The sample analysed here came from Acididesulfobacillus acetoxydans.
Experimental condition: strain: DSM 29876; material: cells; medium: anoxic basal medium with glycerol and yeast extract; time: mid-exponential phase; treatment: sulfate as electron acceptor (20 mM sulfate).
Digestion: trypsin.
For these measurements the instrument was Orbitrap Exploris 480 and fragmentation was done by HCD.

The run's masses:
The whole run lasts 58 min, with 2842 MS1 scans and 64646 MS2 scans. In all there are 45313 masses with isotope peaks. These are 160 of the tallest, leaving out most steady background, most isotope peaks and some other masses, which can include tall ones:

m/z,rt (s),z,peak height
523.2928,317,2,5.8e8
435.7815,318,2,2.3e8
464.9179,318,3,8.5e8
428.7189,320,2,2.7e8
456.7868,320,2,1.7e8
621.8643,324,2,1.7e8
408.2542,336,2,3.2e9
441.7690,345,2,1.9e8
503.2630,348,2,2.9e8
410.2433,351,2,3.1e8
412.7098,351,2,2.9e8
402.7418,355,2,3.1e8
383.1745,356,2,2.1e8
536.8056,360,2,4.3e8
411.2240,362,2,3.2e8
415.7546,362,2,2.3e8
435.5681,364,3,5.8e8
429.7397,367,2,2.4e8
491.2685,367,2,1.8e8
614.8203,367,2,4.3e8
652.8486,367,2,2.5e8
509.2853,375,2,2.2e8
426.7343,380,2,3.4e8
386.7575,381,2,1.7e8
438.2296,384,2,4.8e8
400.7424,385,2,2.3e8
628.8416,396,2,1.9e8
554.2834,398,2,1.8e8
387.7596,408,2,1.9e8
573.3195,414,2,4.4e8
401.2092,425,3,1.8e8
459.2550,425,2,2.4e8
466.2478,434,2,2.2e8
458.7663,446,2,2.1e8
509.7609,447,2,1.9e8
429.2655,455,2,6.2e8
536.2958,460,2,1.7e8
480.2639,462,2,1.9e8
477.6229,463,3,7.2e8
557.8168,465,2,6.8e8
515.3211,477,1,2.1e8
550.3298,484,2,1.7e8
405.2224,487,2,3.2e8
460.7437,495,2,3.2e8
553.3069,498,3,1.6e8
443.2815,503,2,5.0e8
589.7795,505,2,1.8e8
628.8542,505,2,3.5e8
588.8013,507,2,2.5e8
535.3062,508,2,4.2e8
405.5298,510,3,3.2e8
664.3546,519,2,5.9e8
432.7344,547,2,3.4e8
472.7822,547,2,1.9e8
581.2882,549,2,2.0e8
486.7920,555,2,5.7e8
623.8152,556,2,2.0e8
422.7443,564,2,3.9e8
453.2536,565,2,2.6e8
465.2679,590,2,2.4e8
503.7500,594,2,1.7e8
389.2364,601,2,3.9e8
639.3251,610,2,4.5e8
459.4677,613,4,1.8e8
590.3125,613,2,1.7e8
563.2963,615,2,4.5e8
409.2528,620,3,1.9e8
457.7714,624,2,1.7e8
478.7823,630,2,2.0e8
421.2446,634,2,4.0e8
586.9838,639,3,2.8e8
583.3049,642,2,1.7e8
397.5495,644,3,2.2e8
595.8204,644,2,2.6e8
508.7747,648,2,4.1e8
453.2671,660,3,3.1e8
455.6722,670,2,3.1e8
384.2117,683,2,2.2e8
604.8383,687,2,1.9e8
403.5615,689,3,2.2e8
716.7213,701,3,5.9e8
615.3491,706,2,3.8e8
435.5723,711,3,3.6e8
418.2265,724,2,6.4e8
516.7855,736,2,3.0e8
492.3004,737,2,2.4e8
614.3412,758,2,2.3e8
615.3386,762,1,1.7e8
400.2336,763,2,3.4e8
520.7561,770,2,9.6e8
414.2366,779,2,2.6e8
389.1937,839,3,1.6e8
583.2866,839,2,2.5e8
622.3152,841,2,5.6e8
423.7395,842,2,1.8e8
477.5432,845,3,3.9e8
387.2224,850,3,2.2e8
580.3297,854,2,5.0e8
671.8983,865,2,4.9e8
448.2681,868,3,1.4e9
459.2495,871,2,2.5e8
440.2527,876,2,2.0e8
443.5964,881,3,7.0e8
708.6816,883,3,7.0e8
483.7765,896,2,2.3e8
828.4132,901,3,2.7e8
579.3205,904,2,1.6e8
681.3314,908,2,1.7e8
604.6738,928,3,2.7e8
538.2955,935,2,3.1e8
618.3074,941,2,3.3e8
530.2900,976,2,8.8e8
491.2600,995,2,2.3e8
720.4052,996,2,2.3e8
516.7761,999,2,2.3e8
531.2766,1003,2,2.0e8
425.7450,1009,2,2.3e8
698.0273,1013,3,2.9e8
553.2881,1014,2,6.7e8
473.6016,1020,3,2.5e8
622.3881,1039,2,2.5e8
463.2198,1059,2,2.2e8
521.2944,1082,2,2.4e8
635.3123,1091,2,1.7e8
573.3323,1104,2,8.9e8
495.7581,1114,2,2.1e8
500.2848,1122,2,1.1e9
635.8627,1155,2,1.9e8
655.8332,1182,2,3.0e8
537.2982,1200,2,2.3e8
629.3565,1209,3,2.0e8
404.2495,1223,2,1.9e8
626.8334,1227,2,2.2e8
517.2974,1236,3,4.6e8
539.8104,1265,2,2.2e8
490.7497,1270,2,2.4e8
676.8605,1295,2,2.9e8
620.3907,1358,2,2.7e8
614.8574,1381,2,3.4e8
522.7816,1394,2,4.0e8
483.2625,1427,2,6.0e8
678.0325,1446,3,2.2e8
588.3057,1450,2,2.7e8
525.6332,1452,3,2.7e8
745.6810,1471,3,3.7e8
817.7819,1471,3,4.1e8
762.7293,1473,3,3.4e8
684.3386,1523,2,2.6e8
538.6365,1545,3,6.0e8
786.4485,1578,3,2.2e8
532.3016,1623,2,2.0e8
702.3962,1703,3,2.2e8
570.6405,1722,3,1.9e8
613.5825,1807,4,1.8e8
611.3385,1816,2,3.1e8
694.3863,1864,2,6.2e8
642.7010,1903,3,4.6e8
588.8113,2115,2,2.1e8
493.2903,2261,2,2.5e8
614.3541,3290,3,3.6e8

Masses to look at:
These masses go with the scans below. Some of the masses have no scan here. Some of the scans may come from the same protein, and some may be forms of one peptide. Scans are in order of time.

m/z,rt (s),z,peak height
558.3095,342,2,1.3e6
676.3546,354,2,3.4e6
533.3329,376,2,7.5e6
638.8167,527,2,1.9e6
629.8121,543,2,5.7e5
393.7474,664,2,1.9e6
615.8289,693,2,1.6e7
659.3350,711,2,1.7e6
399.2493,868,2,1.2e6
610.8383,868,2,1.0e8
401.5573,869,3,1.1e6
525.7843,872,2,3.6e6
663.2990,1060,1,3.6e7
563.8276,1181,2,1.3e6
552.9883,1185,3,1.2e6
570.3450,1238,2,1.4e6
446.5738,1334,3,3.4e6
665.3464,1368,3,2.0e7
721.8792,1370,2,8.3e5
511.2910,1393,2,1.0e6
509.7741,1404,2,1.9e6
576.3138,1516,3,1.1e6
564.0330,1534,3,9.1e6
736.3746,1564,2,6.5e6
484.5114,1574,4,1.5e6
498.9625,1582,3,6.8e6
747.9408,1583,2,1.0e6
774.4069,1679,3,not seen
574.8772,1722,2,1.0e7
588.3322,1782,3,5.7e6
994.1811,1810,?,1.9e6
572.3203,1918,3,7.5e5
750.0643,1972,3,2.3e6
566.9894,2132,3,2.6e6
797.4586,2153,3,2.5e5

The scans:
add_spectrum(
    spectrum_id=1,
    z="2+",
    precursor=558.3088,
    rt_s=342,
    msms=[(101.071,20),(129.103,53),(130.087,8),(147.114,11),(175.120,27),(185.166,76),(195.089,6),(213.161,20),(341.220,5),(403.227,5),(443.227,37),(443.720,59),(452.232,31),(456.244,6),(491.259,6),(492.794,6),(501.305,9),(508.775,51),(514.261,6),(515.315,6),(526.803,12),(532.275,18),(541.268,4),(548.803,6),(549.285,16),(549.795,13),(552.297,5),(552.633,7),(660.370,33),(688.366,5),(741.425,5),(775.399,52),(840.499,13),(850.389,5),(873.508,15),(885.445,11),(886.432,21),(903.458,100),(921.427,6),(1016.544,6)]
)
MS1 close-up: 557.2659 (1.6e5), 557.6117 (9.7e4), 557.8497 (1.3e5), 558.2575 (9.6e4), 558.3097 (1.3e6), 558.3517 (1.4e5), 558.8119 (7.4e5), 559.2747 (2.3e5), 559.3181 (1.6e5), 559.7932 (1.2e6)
Proposed sequence: VIQDKEVER
Match probability: 99%
Identified fragments:
immonium Q	101.07
y1	175.12
a2	185.17
b2	213.16
b3	341.22
y7-H2O^2	443.23
y7-NH3^2	443.72
y7^2	452.23
b4	456.24
y8^2	508.78
y4-H2O	514.26
y4	532.28
precursor-NH3^2	549.80
y5	660.37
y6	775.40
y7-H2O	885.45
y7-NH3	886.43
y7	903.46
y8	1016.54

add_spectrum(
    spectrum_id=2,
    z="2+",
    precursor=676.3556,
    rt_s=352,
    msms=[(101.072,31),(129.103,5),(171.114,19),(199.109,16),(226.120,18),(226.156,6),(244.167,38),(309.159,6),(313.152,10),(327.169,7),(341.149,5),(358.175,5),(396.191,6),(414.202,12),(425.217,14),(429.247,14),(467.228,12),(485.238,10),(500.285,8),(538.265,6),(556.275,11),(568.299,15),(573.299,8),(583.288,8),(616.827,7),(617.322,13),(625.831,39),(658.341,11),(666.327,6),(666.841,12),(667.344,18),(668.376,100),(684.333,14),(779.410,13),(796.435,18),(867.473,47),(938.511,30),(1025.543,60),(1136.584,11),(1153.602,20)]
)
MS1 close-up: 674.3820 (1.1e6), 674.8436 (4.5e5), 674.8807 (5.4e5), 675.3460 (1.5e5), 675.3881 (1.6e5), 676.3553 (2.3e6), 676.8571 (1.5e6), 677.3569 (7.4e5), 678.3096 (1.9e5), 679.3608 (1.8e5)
Proposed sequence: TPQSAAQPAAGGAPK
Match probability: 99%
Identified fragments:
immonium Q	101.07
y1-H2O	129.10
a2	171.11
b2	199.11
internal-PQ	226.12
y2-H2O	226.16
y2	244.17
b3-H2O	309.16
internal-PQS	313.15
b3	327.17
internal-QSAA	358.18
b4-H2O	396.19
b4	414.20
internal-PAAGGA	425.22
y5	429.25
b5-H2O	467.23
b5	485.24
y6	500.29
b6-H2O	538.27
b6	556.28
y13-H2O^2	568.30
internal-PQSAAQ	583.29
y14-H2O^2	616.83
y14-NH3^2	617.32
y14^2	625.83
b7-H2O	666.33
precursor-H2O^2	667.34
y8	668.38
b7	684.33
y9-NH3	779.41
y9	796.44
y10	867.47
y11	938.51
y12	1025.54
y13-NH3	1136.58
y13	1153.60

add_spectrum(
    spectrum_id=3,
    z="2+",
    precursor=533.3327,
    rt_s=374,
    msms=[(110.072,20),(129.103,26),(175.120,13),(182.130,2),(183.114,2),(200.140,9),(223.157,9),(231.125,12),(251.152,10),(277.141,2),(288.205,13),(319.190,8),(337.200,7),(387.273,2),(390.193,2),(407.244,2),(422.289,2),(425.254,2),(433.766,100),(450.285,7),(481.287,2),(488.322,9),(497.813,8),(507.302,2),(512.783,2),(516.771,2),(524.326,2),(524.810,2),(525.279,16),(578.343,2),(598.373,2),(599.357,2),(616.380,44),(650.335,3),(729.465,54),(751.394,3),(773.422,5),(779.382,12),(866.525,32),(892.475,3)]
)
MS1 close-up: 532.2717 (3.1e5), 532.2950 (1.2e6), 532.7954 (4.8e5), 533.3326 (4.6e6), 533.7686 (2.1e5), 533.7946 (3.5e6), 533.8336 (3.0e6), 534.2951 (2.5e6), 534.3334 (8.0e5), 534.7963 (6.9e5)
Proposed sequence: AKHIQTVIR
Match probability: 99%
Identified fragments:
immonium H	110.07
y1	175.12
b2-H2O	182.13
b2-NH3	183.11
b2	200.14
internal-HI-CO	223.16
internal-HI	251.15
y2	288.21
b3-H2O	319.19
b3	337.20
y3	387.27
a4	422.29
y7-NH3^2	425.25
y7^2	433.77
b4	450.29
y4	488.32
y8^2	497.81
precursor-H2O^2	524.33
b5	578.34
y5-H2O	598.37
y5-NH3	599.36
y5	616.38
y6	729.47
y7	866.53

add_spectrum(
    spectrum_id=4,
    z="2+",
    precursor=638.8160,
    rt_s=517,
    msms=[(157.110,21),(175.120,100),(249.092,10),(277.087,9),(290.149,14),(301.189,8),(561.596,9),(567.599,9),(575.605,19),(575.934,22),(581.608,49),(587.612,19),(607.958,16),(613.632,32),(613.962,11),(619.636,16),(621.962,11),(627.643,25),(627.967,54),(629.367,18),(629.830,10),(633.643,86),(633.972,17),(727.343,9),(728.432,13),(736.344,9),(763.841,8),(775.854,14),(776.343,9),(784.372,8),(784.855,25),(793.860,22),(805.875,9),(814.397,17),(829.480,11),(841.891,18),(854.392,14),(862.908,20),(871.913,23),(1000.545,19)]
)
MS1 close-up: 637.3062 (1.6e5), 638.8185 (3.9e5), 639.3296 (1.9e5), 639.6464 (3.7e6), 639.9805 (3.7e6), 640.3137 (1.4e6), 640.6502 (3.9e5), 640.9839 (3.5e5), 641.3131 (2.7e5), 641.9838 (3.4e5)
Proposed sequence: M[Oxidation]EGNTVTVQGPK
Match probability: 90%
Identified fragments:
a2	249.09
b2	277.09
y3	301.19
y6	629.37
y7	728.43
y8	829.48
y10	1000.55

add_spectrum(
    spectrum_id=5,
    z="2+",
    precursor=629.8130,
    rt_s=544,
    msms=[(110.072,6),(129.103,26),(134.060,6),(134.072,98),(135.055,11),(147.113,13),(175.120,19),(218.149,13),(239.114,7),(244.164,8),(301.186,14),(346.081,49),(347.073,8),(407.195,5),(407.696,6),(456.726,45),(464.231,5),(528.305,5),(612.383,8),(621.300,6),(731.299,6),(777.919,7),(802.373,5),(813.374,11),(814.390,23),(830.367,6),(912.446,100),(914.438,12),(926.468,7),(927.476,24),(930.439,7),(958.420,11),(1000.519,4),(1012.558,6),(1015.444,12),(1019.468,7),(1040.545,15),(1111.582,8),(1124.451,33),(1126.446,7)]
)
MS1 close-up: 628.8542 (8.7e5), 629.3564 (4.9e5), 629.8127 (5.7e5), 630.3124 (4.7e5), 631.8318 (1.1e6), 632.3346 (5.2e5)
Proposed sequence: M[Oxidation]E[Dehydrated]GNTVTVQGPK
Match probability: 25%
Alternatives: M[Oxidation]EGNTVT[Dehydrated]VQGPK (confidence 10%); M[Oxidation]EGNT[Dehydrated]VTVQGPK (confidence 5%); other (confidence 60%)
Identified fragments under the best match:
y1-H2O	129.10
y1	147.11
y2	244.16
y3	301.19
b7	731.30
a8	802.37
b8	830.37
b9	958.42
b10	1015.44

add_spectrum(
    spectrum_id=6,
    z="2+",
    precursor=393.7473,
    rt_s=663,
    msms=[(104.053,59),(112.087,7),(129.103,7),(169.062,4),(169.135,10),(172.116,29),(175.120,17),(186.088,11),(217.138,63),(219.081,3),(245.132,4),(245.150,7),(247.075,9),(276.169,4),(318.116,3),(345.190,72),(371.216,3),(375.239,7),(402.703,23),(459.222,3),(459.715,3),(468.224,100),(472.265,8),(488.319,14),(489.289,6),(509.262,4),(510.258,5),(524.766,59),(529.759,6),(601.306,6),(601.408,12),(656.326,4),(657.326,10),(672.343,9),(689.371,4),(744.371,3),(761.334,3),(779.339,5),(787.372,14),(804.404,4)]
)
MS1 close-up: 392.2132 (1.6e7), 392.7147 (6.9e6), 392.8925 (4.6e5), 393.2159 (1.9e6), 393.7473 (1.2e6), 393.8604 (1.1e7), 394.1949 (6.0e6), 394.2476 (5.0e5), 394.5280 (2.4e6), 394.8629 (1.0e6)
Proposed sequence: GQILVTR
Match probability: 85%
Alternatives: other (confidence 15%)
Identified fragments:
immonium R-NH3	112.09
b2-NH3	169.06
y1	175.12
b2	186.09
y2	276.17
y3	375.24
y4	488.32
y5	601.41

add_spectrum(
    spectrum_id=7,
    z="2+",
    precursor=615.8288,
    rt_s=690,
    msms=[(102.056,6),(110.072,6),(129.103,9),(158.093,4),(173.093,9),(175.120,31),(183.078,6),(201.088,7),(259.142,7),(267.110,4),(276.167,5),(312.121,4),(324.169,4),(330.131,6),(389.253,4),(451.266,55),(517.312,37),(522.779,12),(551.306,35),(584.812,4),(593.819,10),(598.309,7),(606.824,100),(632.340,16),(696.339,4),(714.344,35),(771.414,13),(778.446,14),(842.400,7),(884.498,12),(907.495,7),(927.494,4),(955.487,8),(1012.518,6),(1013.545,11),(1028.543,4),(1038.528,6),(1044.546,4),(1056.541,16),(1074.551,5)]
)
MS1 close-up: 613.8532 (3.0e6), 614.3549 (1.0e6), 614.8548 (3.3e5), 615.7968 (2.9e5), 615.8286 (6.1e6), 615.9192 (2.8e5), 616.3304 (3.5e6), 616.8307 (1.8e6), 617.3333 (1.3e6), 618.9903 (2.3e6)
Proposed sequence: EAELRDQLTR
Match probability: 99%
Identified fragments:
a1	102.06
y1-NH3	158.09
a2	173.09
y1	175.12
b2-H2O	183.08
b2	201.09
y2-NH3	259.14
y2	276.17
b3-H2O	312.12
b3	330.13
y3	389.25
y7^2	451.27
y4	517.31
y9^2	551.31
precursor-H2O^2	606.82
y5	632.34
b6-H2O	696.34
b6	714.34
y6-NH3	771.41
b7	842.40
y7-NH3	884.50
a8	927.49
b8	955.49
y8-NH3	1013.55
a9	1028.54
b9-H2O	1038.53
b9	1056.54

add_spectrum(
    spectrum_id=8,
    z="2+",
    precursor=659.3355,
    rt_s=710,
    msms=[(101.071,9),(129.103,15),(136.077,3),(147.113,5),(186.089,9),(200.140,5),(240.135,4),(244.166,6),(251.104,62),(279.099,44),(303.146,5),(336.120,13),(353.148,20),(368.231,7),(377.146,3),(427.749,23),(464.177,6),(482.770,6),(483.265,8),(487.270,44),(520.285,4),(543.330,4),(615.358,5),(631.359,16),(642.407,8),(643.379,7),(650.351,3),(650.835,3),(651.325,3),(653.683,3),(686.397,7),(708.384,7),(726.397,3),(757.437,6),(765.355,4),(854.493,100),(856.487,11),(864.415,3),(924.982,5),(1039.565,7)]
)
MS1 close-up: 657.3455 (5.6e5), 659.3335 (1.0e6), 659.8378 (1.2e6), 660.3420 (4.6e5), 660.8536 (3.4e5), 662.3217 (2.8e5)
Proposed sequence: DYGQPAAKPGWK
Match probability: 99%
Identified fragments:
immonium Q	101.07
y1-H2O	129.10
immonium Y	136.08
y1	147.11
internal-GQ	186.09
internal-AK	200.14
internal-PAA	240.14
a2	251.10
b2	279.10
b3	336.12
internal-PAAK	368.23
y8^2	427.75
b4	464.18
y9-NH3^2	483.27
y4	487.27
y10^2	520.29
y5	615.36
y6	686.40
y7	757.44
y8	854.49
y10	1039.57

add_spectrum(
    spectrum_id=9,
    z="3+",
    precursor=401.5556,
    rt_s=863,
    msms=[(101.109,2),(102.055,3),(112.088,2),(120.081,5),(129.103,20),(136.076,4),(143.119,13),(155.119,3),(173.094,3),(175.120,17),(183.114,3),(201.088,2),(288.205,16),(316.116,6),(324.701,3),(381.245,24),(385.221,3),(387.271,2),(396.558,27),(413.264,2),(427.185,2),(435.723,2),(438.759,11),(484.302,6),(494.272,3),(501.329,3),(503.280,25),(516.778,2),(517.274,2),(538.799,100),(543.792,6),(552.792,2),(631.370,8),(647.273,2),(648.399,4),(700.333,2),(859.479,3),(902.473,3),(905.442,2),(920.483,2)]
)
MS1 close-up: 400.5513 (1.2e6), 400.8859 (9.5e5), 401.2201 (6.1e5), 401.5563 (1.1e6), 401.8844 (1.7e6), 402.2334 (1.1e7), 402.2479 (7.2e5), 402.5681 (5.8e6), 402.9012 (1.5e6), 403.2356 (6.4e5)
Proposed sequence: GIKYE[Dehydrated]NEVIR
Match probability: 20%
Alternatives: GIKYENE[Dehydrated]VIR (confidence 15%); other (confidence 65%)
Identified fragments under the best match:
immonium K	101.11
immonium E	102.06
immonium R-NH3	112.09
immonium Y	136.08
a2	143.12
y1	175.12
y2	288.21
y3	387.27
y8^2	516.78

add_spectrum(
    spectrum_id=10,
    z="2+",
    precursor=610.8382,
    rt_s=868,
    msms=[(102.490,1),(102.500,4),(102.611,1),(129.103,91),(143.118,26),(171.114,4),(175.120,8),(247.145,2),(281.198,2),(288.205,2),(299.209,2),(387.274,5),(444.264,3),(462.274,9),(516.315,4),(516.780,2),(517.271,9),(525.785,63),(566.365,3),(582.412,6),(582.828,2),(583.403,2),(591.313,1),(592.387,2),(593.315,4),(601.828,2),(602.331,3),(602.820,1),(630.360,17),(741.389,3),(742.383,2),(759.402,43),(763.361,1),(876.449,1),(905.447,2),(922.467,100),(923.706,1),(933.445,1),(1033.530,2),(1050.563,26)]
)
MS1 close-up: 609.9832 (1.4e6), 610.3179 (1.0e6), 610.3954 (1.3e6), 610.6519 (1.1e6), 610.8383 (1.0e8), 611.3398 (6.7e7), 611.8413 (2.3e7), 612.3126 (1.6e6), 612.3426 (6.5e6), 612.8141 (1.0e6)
Proposed sequence: GIKYENEVIR
Match probability: 99%
Identified fragments:
a2	143.12
b2	171.11
y1	175.12
b3-H2O	281.20
y2	288.21
b3	299.21
y3	387.27
b4-H2O	444.26
b4	462.27
y4	516.32
y8-H2O^2	516.78
y8-NH3^2	517.27
y8^2	525.79
b5	591.31
precursor-H2O^2	601.83
precursor-NH3^2	602.33
y5	630.36
y6-H2O	741.39
y6-NH3	742.38
y6	759.40
y7-NH3	905.45
y7	922.47
y8-NH3	1033.53
y8	1050.56

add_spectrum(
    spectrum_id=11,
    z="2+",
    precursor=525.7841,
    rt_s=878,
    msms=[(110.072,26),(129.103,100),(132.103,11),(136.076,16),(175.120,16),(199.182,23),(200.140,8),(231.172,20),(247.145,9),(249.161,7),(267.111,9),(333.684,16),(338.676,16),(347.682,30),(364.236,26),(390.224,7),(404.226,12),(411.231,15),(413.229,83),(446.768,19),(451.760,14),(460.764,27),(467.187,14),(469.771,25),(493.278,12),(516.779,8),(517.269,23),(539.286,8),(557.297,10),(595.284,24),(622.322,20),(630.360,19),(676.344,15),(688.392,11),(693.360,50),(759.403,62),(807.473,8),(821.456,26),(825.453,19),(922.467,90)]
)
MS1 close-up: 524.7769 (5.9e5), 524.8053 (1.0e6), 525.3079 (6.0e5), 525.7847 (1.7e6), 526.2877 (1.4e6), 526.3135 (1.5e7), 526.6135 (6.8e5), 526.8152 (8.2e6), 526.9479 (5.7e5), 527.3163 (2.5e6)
Compared with scan 10, this peptide measures about 170.11 Da lighter. Shared peaks include scan 10's y1, y5, y6 and y7.
Proposed sequence: KYENEVIR
Match probability: 99%
Identified fragments:
immonium Y	136.08
y1	175.12
precursor-H2O^2	516.78
precursor-NH3^2	517.27
y5	630.36
y6	759.40
y7	922.47

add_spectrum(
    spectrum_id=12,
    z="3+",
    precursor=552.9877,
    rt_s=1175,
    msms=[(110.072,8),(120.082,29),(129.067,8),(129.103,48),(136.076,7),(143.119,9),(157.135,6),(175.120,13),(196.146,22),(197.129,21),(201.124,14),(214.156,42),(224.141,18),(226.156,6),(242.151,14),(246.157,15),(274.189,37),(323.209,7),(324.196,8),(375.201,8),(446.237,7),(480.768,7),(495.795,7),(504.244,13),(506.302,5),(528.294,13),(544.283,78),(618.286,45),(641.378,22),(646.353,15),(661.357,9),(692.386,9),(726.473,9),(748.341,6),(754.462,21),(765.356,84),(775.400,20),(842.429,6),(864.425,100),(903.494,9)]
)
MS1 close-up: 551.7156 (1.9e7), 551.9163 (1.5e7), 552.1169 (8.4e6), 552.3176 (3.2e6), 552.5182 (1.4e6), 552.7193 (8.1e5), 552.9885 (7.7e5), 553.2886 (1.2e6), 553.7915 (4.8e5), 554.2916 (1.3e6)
Proposed sequence: RVGNTLLKESIGDVR
Match probability: 99%
Identified fragments:
b2-NH3^2	120.08
y1	175.12
y2	274.19
y4	446.24
b9^2	506.30
b5	528.29
b6	641.38
y6	646.35
b13^2	692.39
b7	754.46
y7	775.40
y8	903.49
Looks chimeric with: QIVFNEEAR, 2+, precursor 553.29. Ions: b2 242.15, y2 246.16, y3 375.20, y4 504.24, y5 618.29, y6 765.36, y7 864.43

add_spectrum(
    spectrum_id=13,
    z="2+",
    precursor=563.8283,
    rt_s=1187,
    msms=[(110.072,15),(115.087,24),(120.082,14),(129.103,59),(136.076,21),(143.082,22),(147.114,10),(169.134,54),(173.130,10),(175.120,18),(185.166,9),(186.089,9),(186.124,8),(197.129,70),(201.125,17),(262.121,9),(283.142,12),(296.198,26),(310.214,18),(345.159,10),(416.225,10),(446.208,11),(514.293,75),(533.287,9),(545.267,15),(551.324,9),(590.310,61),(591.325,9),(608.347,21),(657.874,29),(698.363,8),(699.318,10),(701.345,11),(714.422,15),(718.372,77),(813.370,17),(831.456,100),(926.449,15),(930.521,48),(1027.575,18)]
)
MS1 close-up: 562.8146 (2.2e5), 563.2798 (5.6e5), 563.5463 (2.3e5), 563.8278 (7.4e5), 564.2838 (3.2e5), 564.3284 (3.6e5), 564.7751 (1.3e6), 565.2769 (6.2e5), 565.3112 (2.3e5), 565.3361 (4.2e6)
Proposed sequence: VPVIQGGMAVR
Match probability: 99%
Identified fragments:
a2	169.13
y1	175.12
internal-QG	186.09
b2	197.13
b3	296.20
internal-PVI	310.21
y8^2	416.23
y10^2	514.29
y5	533.29
y6	590.31
y7-NH3	701.35
y7	718.37
y8	831.46
y9	930.52
y10	1027.58

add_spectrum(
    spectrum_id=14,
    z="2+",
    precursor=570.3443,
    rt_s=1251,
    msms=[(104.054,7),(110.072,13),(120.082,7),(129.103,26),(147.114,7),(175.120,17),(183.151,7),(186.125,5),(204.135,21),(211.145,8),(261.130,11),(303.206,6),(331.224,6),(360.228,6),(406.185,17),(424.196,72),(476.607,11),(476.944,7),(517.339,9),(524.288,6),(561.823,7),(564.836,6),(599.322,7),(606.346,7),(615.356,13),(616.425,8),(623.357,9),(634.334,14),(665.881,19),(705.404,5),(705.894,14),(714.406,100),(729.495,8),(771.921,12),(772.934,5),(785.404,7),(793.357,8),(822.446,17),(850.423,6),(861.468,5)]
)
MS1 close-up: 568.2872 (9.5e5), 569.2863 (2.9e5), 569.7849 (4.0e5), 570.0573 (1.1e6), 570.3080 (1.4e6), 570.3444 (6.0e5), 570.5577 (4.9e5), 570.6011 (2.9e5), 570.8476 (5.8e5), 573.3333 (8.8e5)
Proposed sequence: [Gln->pyro-Glu]-QGNKLVLTVGK
Match probability: 90%
Identified fragments:
y1-H2O	129.10
y1	147.11
y2-H2O	186.13
y2	204.14
y3	303.21
y5	517.34
b5	524.29
b6	623.36
y7	729.50

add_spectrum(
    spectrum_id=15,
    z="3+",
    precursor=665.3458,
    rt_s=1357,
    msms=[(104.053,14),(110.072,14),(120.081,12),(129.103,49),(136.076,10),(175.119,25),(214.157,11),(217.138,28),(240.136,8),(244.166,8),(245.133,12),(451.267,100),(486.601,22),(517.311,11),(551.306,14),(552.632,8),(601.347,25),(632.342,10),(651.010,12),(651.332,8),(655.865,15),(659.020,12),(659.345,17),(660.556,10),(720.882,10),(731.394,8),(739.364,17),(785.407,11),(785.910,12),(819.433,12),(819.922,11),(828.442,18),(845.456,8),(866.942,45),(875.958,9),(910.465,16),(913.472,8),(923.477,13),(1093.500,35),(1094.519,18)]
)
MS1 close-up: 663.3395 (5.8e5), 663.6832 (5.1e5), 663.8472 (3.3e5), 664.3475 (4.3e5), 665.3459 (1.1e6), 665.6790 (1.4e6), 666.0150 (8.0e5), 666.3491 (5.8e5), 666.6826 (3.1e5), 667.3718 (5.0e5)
Against scan 7, this peptide measures about 763.37 Da heavier. Shared peaks include scan 7's y1, y4, y5, y7^2 and y9^2. Shifted by that mass: scan 7's b3 to 1093.50 (b9 here).
Proposed sequence: MLYEAREAELRDQLTR
Match probability: 90%
Identified fragments:
immonium M	104.05
immonium Y	136.08
y1	175.12
a2	217.14
b2	245.13
y7^2	451.27
y4	517.31
y9^2	551.31
y5	632.34
precursor-H2O^3	659.35
y12-NH3^2	720.88
b12^2	739.36
y13-NH3^2	785.41
y13-NH3^2 M+1	785.91
y14-NH3^2	866.94
b15^2	910.47
y15-NH3^2	923.48
b9	1093.50

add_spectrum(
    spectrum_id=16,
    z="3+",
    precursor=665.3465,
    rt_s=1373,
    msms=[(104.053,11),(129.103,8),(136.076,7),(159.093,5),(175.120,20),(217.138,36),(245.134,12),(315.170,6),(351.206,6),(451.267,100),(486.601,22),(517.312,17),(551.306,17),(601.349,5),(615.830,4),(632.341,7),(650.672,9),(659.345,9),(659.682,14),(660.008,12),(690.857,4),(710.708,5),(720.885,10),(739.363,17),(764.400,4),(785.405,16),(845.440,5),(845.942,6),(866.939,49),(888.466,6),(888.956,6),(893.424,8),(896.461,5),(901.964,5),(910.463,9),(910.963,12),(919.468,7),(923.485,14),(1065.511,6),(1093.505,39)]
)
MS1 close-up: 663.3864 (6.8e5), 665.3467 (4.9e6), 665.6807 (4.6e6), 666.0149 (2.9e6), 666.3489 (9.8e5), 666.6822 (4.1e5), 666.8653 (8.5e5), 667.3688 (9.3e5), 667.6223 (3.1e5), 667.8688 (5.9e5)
Same precursor as scan 15 and at about the same time. Recurring here: that scan's b9, b12^2, b15^2, y1, y4, y5, y7^2 and y9^2.
Proposed sequence: MLYEAREAELRDQLTR
Match probability: 90%
Identified fragments:
immonium M	104.05
immonium Y	136.08
y1	175.12
a2	217.14
b2	245.13
y7^2	451.27
y4	517.31
y9^2	551.31
y10^2	615.83
y5	632.34
precursor-H2O^3	659.35
precursor-H2O^3 M+1	659.68
y12-NH3^2	720.89
b12^2	739.36
y13-NH3^2	785.41
y14-NH3^2	866.94
b7	893.42
b15^2	910.46
b15^2 M+1	910.96
y15-NH3^2	923.49
a9	1065.51
b9	1093.51

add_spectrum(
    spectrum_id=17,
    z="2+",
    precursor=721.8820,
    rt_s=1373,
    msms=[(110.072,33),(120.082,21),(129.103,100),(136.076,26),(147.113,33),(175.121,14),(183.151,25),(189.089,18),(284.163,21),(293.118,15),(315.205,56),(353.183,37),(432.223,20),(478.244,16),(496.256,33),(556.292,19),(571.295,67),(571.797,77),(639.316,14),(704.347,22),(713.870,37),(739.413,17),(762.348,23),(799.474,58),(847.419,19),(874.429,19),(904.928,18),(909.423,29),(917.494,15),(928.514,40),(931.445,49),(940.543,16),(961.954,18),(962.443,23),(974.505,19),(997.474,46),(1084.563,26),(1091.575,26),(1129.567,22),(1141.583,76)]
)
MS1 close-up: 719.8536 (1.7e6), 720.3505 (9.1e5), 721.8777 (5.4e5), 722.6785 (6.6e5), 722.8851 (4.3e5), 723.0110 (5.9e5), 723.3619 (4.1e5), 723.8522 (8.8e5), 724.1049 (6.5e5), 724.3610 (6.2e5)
Proposed sequence: TSIPLGPGHSYWK
Match probability: 99%
Identified fragments:
immonium H	110.07
y1-H2O	129.10
immonium Y	136.08
y1	147.11
b2	189.09
b3-H2O	284.16
y3-H2O	478.24
y3	496.26
y10^2	571.30
y10^2 M+1	571.80
y7	874.43
y8	931.45
y10	1141.58

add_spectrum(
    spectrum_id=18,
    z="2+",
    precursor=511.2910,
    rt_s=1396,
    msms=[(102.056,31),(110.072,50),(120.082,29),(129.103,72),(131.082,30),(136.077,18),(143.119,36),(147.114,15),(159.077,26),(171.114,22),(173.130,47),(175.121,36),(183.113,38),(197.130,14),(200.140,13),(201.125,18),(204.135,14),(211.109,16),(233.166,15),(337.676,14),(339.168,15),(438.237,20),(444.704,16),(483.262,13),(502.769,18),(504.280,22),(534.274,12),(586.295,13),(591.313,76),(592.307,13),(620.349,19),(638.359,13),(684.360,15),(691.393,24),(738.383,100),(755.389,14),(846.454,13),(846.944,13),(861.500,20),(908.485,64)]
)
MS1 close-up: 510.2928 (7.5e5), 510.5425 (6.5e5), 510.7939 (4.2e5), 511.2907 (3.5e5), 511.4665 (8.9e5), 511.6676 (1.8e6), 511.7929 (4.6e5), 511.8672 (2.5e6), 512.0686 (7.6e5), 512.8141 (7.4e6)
Proposed sequence: IGIFSGSGVGK
Match probability: 99%
Identified fragments:
immonium F	120.08
y1-H2O	129.10
a2	143.12
y1	147.11
b2	171.11
y2	204.14
y6	504.28
y7	591.31
y8	738.38
y10	908.49

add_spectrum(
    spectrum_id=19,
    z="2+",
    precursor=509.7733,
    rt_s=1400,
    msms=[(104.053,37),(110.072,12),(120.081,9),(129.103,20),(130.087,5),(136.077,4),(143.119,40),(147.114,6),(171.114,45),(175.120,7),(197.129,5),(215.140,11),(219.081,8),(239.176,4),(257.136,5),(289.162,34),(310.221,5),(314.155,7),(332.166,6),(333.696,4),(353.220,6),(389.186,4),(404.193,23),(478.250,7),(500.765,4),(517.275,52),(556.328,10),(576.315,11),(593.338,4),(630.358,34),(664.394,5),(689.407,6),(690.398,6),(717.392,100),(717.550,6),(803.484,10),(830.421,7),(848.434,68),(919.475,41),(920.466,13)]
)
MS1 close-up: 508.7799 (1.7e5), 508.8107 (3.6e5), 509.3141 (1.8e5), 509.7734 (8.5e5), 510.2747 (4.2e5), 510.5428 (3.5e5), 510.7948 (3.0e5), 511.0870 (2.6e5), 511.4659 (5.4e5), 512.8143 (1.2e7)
Proposed sequence: VAMSLLDGGR
Match probability: 99%
Identified fragments:
immonium M	104.05
a2	143.12
b2	171.11
y1	175.12
internal-MS	219.08
y3	289.16
internal-MSL-H2O	314.16
internal-MSL	332.17
b4	389.19
y4	404.19
precursor-H2O^2	500.77
y5	517.28
y6	630.36
y7	717.39
y8-H2O	830.42
y8	848.43
y9	919.48

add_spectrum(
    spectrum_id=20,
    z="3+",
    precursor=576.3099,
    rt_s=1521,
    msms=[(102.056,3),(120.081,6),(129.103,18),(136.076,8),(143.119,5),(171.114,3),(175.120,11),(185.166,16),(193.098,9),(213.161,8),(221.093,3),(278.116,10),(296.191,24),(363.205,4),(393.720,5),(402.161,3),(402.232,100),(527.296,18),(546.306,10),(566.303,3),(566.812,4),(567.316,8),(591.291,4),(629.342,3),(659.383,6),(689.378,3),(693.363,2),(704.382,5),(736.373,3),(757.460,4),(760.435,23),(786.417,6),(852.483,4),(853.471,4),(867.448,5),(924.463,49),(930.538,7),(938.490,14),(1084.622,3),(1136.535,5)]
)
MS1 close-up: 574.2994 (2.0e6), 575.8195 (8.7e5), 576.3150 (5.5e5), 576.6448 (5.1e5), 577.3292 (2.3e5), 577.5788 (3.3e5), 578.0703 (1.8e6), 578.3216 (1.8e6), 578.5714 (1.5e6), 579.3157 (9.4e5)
Proposed sequence: VRYFVSGDPDLFRR
Match probability: 90%
Identified fragments:
immonium F	120.08
immonium Y	136.08
y1	175.12
y4^2	296.19
y6-NH3^2	393.72
y6^2	402.23
internal-PDLFR	629.34
y5-NH3	689.38
y12^2	736.37
b8	924.46
b10	1136.54
Looks chimeric with: GYGITLGNSLR, 2+, precursor 575.82. Ions: b2 221.09, b3 278.12, y5 546.31, y6 659.38, y7 760.44, y9 930.54

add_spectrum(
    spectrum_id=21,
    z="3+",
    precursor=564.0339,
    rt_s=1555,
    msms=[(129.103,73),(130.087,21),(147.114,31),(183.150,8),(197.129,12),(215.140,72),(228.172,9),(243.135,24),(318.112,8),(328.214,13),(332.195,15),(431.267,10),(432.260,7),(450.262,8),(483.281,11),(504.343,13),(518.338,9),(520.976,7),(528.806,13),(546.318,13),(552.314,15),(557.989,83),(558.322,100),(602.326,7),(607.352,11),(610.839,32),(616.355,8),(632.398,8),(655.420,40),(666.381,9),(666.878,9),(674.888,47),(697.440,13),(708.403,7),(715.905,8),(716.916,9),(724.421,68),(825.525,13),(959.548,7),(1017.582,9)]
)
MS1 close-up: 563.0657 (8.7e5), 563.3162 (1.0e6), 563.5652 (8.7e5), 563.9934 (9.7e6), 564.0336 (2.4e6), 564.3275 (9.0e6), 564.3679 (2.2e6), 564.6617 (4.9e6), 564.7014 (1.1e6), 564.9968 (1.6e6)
Proposed sequence: SRIGKLPIGIPGGVVVK
Match probability: 90%
Identified fragments:
y1-H2O	129.10
y1-NH3	130.09
y1	147.11
y2-H2O	228.17
b6^2	328.21
b10^2	518.34
b6	655.42
y9	825.53

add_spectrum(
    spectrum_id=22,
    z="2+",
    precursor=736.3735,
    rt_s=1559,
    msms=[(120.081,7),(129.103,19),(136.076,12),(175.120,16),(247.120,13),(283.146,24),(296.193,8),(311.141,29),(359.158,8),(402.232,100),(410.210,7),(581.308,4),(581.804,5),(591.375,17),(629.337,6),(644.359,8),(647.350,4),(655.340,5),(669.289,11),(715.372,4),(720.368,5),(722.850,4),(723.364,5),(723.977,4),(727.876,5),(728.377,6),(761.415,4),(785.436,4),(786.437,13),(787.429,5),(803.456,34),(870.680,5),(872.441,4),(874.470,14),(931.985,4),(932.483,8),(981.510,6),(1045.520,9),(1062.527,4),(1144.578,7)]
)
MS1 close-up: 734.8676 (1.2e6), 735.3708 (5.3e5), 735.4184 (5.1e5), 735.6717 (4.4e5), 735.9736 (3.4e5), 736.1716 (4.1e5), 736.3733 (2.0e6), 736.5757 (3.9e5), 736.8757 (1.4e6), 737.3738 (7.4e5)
Relative to scan 20, the neutral mass is about 255.18 Da lighter. The peaks in common include scan 20's y1 and y6^2. Shifted by that mass: that scan's b8 to 669.29 (b6 here).
Proposed sequence: YFVSGDPDLFRR
Match probability: 90%
Identified fragments:
immonium F	120.08
immonium Y	136.08
y1	175.12
a2	283.15
b2	311.14
internal-VSGD	359.16
y6^2	402.23
b3	410.21
y10^2	581.31
y10^2 M+1	581.80
y4	591.38
b6	669.29
y6-NH3	786.44
y6	803.46
y9-NH3	1045.52
y10-NH3	1144.58

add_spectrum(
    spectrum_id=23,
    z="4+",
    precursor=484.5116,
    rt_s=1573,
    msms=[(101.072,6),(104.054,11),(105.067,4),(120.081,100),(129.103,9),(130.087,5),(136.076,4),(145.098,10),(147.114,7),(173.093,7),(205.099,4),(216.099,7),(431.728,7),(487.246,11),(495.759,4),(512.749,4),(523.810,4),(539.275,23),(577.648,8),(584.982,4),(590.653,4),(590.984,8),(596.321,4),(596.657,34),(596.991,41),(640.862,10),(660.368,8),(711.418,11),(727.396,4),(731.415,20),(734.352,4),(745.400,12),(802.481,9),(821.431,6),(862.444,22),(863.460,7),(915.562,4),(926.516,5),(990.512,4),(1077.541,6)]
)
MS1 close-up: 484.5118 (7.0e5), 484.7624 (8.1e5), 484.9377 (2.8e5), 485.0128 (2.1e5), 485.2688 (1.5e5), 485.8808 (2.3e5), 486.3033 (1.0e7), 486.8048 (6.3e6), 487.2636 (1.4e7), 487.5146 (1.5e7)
Proposed sequence: FGVRPSTISQMADRLEK
Match probability: 99%
Identified fragments:
immonium Q	101.07
immonium M	104.05
immonium F	120.08
y1-H2O	129.10
y1-NH3	130.09
y1	147.11
b2	205.10
internal-SQ	216.10
y7^2	431.73
y8-NH3^2	487.25
y8^2	495.76
y9^2	539.28
y15^3	577.65
y16^3	596.66
y16^3 M+1	596.99
y5	660.37
b7-H2O	727.40
y6	731.42
b7	745.40
b15-H2O^2	821.43
y7	862.44
y8	990.51
y9	1077.54

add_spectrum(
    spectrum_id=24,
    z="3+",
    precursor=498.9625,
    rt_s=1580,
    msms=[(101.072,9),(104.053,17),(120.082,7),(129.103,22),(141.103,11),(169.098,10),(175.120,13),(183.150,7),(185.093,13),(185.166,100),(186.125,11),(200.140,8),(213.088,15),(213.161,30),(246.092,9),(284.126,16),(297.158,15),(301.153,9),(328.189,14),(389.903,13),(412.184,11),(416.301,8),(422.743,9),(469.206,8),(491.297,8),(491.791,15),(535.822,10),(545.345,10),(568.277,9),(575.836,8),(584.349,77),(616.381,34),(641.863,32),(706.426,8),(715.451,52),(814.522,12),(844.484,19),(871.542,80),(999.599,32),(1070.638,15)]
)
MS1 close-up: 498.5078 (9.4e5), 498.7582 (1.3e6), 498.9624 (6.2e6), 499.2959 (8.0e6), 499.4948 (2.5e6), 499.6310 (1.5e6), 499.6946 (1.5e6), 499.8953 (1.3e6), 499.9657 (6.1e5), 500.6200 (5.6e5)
Proposed sequence: LVDPAQGVVAELKR
Match probability: 99%
Identified fragments:
immonium Q	101.07
internal-PA-CO	141.10
internal-PA	169.10
y1	175.12
internal-DP-CO	185.09
a2	185.17
y3-NH3^2	200.14
internal-DP	213.09
b2	213.16
internal-DPA	284.13
internal-PAQ	297.16
b3	328.19
y11^3	389.90
internal-DPAQ	412.18
y3	416.30
y9-H2O^2	491.30
y9-NH3^2	491.79
y10^2	535.82
y4	545.35
y11-NH3^2	575.84
y11^2	584.35
y5	616.38
y12^2	641.86
y6	715.45
y7	814.52
y8	871.54
y9	999.60
y10	1070.64

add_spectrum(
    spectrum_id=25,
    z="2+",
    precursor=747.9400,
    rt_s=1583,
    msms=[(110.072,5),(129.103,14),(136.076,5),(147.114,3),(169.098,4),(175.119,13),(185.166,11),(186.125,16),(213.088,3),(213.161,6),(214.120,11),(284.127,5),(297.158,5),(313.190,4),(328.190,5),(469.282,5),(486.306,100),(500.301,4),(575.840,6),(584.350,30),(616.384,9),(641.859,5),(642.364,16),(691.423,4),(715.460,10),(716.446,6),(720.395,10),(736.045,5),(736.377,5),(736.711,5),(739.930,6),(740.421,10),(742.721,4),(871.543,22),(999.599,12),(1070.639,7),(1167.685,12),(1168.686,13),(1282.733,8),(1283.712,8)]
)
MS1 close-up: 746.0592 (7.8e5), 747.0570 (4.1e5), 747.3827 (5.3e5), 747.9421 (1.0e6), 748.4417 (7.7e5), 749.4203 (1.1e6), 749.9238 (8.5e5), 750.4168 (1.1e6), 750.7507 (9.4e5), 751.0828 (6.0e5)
The same neutral mass as scan 24, at another charge and at about the same time. Recurring here: that scan's y1, y5, y6, y8, y9, y10, y11^2 and y12^2.
Proposed sequence: LVDPAQGVVAELKR
Match probability: 99%
Identified fragments:
y1	175.12
a2	185.17
b2	213.16
internal-DPA	284.13
internal-PAQ	297.16
b3	328.19
y9^2	500.30
y11-NH3^2	575.84
y11^2	584.35
y5	616.38
y12^2	641.86
y6	715.46
y8	871.54
y9	999.60
y10	1070.64
y11	1167.69
y11 M+1	1168.69
y12	1282.73

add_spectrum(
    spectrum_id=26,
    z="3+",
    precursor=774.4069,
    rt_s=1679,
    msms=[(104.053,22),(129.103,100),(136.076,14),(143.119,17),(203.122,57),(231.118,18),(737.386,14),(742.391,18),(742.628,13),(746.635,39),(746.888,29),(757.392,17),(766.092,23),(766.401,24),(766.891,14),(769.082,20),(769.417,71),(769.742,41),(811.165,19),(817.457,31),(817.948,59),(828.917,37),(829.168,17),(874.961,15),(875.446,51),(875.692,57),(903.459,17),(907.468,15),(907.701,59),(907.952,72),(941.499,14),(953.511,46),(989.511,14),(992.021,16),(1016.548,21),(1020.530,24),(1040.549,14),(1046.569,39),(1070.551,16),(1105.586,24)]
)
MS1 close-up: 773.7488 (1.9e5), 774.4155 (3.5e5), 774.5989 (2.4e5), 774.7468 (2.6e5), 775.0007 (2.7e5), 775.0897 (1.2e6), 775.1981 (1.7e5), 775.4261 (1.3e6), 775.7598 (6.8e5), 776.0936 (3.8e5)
Proposed sequence: none found

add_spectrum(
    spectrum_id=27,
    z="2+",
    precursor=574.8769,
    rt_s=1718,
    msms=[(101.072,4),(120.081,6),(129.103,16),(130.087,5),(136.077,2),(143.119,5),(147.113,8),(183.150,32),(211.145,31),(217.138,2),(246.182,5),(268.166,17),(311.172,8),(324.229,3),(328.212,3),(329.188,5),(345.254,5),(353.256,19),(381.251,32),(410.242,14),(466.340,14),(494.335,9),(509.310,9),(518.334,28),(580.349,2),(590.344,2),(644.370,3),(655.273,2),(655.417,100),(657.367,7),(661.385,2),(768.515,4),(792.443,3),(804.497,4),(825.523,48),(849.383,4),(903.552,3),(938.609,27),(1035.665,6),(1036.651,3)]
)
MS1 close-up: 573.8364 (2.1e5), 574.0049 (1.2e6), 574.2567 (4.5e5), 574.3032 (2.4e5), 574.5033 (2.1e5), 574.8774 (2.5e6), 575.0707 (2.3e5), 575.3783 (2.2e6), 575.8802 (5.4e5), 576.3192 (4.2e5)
Proposed sequence: LPIGIPGGVVVK
Match probability: 99%
Identified fragments:
y1-H2O	129.10
y1-NH3	130.09
y1	147.11
a2	183.15
b2	211.15
y2	246.18
internal-PIG	268.17
internal-PGGV	311.17
b3	324.23
y7^2	328.21
y3	345.25
a4	353.26
b4	381.25
internal-PGGVV	410.24
a5	466.34
b5	494.34
internal-PGGVVV	509.31
y11^2	518.33
y7	655.42
b9	804.50
y9	825.52
y10	938.61
y11	1035.67

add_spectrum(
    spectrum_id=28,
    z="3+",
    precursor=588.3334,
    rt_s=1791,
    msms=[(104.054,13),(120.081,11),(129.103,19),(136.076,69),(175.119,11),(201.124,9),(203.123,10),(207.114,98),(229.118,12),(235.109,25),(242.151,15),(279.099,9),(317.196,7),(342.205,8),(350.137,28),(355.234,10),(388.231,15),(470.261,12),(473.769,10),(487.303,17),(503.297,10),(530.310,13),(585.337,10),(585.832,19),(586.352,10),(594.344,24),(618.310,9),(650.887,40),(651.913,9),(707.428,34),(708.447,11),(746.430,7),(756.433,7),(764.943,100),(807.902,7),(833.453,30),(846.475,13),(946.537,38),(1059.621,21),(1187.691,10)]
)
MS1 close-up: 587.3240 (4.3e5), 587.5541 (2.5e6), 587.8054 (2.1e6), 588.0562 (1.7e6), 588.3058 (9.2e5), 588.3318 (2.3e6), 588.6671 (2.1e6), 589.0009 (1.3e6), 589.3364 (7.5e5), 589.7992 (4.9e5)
Proposed sequence: AYDLLQIISKDEKAR
Match probability: 99%
Identified fragments:
immonium Y	136.08
y1	175.12
internal-IS	201.12
a2	207.11
internal-DL	229.12
b2	235.11
internal-LQ	242.15
internal-YD	279.10
internal-DLL	342.21
b3	350.14
internal-LLQ	355.23
internal-DLLQ	470.26
y8^2	473.77
y4	503.30
y9^2	530.31
y10-H2O^2	585.34
y10-NH3^2	585.83
y10^2	594.34
y11^2	650.89
y12^2	707.43
y13-NH3^2	756.43
y13^2	764.94
y7	833.45
y14^2	846.48
y8	946.54
y9	1059.62
y10	1187.69

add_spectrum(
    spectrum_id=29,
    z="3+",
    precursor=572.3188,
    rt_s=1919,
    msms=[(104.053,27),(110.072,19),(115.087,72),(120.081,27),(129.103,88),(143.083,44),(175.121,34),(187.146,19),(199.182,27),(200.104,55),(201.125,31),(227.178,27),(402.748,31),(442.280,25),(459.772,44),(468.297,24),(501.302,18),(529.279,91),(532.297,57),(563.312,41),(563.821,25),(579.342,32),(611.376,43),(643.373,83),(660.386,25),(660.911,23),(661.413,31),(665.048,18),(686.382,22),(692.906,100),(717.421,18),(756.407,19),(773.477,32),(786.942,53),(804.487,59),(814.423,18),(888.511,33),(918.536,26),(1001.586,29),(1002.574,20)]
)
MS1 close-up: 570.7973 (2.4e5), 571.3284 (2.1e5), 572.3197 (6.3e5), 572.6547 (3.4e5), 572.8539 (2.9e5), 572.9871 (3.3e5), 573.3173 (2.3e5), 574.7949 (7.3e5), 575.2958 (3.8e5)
Proposed sequence: AAGMVGNLLDLKPLM[Oxidation]R
Match probability: 99%
Identified fragments:
immonium M	104.05
a2	115.09
b2	143.08
y1	175.12
internal-LL-CO	199.18
b3	200.10
internal-LL	227.18
y4-CH4SO	468.30
y8^2	501.30
y4	532.30
y11-CH4SO^2	611.38
y11^2	643.37
y5	660.39
y12-CH4SO^2	660.91
y12-CH4SO^2 M+1	661.41
y12^2	692.91
y6	773.48
y14^2	786.94
y7	888.51
y8	1001.59

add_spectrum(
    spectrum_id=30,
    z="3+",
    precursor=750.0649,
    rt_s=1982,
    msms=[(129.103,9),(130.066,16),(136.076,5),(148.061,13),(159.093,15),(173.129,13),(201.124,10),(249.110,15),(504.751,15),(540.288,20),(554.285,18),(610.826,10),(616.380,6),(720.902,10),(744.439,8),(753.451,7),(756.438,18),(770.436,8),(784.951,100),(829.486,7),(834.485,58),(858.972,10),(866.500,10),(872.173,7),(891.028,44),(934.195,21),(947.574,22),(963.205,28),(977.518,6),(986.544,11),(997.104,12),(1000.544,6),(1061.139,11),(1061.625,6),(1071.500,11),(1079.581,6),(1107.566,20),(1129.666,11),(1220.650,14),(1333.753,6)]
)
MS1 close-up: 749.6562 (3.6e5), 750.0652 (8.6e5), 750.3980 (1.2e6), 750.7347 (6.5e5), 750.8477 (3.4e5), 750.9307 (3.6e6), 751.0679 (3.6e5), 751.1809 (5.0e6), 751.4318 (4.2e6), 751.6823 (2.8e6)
Proposed sequence: VGNTLLKESIGDVRYAPWTE
Match probability: 60%
Alternatives: other (confidence 40%)
Identified fragments:
a2	129.10
immonium Y	136.08
y1	148.06
immonium W	159.09
y2	249.11
b16^2	858.97
b18^2	1000.54
Looks chimeric with: LSWQDIHQVILVGGSTRVPAVQEAIRK, 4+, precursor 750.93. Ions: b2 201.12, y5 616.38, y6 744.44, b9 1107.57, b10 1220.65

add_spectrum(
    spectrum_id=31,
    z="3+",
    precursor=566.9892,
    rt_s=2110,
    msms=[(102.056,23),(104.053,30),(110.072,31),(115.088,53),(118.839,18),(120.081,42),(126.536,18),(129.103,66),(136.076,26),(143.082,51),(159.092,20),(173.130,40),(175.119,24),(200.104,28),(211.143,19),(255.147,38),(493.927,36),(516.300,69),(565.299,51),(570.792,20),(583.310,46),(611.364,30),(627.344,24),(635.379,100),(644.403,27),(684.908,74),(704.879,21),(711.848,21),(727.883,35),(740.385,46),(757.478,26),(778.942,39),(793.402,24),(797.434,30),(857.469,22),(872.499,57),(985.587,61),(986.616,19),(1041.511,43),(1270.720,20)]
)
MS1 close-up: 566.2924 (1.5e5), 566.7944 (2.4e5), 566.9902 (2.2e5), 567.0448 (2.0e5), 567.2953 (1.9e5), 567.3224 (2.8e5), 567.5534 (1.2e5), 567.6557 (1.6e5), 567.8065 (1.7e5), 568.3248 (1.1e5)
Relative to scan 29, this peptide measures about 15.99 Da lighter. The peaks in common include that scan's b2, b3 and y1. Shifted by that mass, divided by the ion's charge: that scan's y4 to 516.30, y5 to 644.40, y6 to 757.48, y8 to 985.59, y11^2 to 635.38.
Proposed sequence: AAGMVGNLLDLKPLMR
Match probability: 99%
Identified fragments:
immonium M	104.05
a2	115.09
b2	143.08
y1	175.12
b3	200.10
internal-PL	211.14
y4	516.30
y11^2	635.38
y5	644.40
y12^2	684.91
y6	757.48
y14^2	778.94
y7	872.50
y8	985.59

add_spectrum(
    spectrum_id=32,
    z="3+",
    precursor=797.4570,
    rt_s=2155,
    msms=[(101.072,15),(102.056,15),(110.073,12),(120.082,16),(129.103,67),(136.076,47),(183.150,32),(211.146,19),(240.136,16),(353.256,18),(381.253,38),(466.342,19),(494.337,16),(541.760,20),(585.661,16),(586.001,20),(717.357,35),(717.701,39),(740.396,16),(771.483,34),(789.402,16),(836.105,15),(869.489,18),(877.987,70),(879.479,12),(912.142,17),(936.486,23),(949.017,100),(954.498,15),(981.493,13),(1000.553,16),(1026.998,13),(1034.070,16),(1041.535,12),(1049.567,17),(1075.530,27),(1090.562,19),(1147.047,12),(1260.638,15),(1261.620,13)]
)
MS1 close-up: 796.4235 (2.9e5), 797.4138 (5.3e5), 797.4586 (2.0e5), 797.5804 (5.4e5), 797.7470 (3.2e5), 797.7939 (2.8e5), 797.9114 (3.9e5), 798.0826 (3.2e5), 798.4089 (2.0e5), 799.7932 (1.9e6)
Compared with scan 27, this peptide measures about 1241.61 Da heavier. Recurring here: scan 27's b2, b4 and b5. Shifted by that mass, divided by the ion's charge: scan 27's y7^2 to 949.02 (y19^2 here).
Proposed sequence: LPIGIPGGVVVKMEGNTVTVQGPK
Match probability: 90%
Identified fragments:
immonium Q	101.07
immonium E	102.06
y1-H2O	129.10
a2	183.15
b2	211.15
a4	353.26
b4	381.25
a5	466.34
b5	494.34
y19^2	949.02
y10	1000.55
y21^2	1034.07
y12	1260.64

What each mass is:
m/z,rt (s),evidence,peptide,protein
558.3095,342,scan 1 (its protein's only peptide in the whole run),VIQDKEVER,Acetoacetate metabolism regulatory protein AtoC (A0A8S0X017) (rests on one peptide)
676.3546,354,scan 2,TPQSAAQPAAGGAPK,DUF4349 domain-containing protein (A0A8S0VXD3)
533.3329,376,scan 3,AKHIQTVIR,Six-cysteine peptide SCIFF (A0A8S0XUV4)
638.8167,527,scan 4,M[Oxidation]EGNTVTVQGPK,rplF
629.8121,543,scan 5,M[Oxidation]E[Dehydrated]GNTVTVQGPK (only a guess),"rplF, if the peptide is right"
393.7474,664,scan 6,GQILVTR,rplF
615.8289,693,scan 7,EAELRDQLTR,PD-(D/E)XK nuclease family transposase (A0A8S0X265)
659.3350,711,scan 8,DYGQPAAKPGWK,murI
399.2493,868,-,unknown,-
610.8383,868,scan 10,GIKYENEVIR,rplF
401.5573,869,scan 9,GIKYE[Dehydrated]NEVIR (only a guess),"rplF, if the peptide is right"
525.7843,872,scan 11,KYENEVIR,rplF
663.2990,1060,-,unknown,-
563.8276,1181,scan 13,VPVIQGGMAVR,Probable nitronate monooxygenase (A0A8S0Y437)
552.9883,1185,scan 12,RVGNTLLKESIGDVR,murI
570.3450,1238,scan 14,[Gln->pyro-Glu]-QGNKLVLTVGK,rplF
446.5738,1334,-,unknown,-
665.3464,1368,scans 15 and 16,MLYEAREAELRDQLTR,PD-(D/E)XK nuclease family transposase (A0A8S0X265)
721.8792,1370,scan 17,TSIPLGPGHSYWK,Methionine synthase (A0A8S0WF89)
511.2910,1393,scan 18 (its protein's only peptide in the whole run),IGIFSGSGVGK,Flagellum-specific ATP synthase (A0A8S0Y4I3) (rests on one peptide)
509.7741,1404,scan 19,VAMSLLDGGR,Acyl-CoA dehydrogenase (A0A8S0VW80)
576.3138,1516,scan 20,VRYFVSGDPDLFRR,murI
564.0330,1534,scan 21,SRIGKLPIGIPGGVVVK,rplF
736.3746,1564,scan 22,YFVSGDPDLFRR,murI
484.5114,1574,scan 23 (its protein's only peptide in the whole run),FGVRPSTISQMADRLEK,Helix_turn_helix multiple antibiotic resistance protein (A0A8S0VVY5) (rests on one peptide)
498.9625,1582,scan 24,LVDPAQGVVAELKR,murI
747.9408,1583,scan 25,LVDPAQGVVAELKR,murI
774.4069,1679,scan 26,unknown,-
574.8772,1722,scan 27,LPIGIPGGVVVK,rplF
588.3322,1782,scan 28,AYDLLQIISKDEKAR,PD-(D/E)XK nuclease family transposase (A0A8S0X265)
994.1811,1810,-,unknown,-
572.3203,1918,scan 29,AAGMVGNLLDLKPLM[Oxidation]R,DegV domain-containing protein CPE0026 (A0A8S0XC30)
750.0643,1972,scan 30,VGNTLLKESIGDVRYAPWTE (uncertain),"murI, if the peptide is right"
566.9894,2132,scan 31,AAGMVGNLLDLKPLMR,DegV domain-containing protein CPE0026 (A0A8S0XC30)
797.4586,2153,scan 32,LPIGIPGGVVVKMEGNTVTVQGPK,rplF

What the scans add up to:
- Scans 4, 6, 10, 11, 14, 21, 27 and 32: 8 peptides of Large ribosomal subunit protein uL6 (rplF, A0A8S0XAN4). These scans cover residues 2-30, 48-54, 99-109 and 161-170 of its 184 residues. Scans 5 and 9 may belong here too.
- Scans 7, 15, 16 and 28: 3 peptides of PD-(D/E)XK nuclease family transposase (DEACI_2145, A0A8S0X265). These scans cover residues 227-257 of its 344 residues.
- Scans 8, 12, 20, 22, 24 and 25: 5 peptides of Glutamate racemase (murI, A0A8S0XA50). These scans cover residues 227-240 and 249-288 of its 294 residues. Scan 30 may belong here too.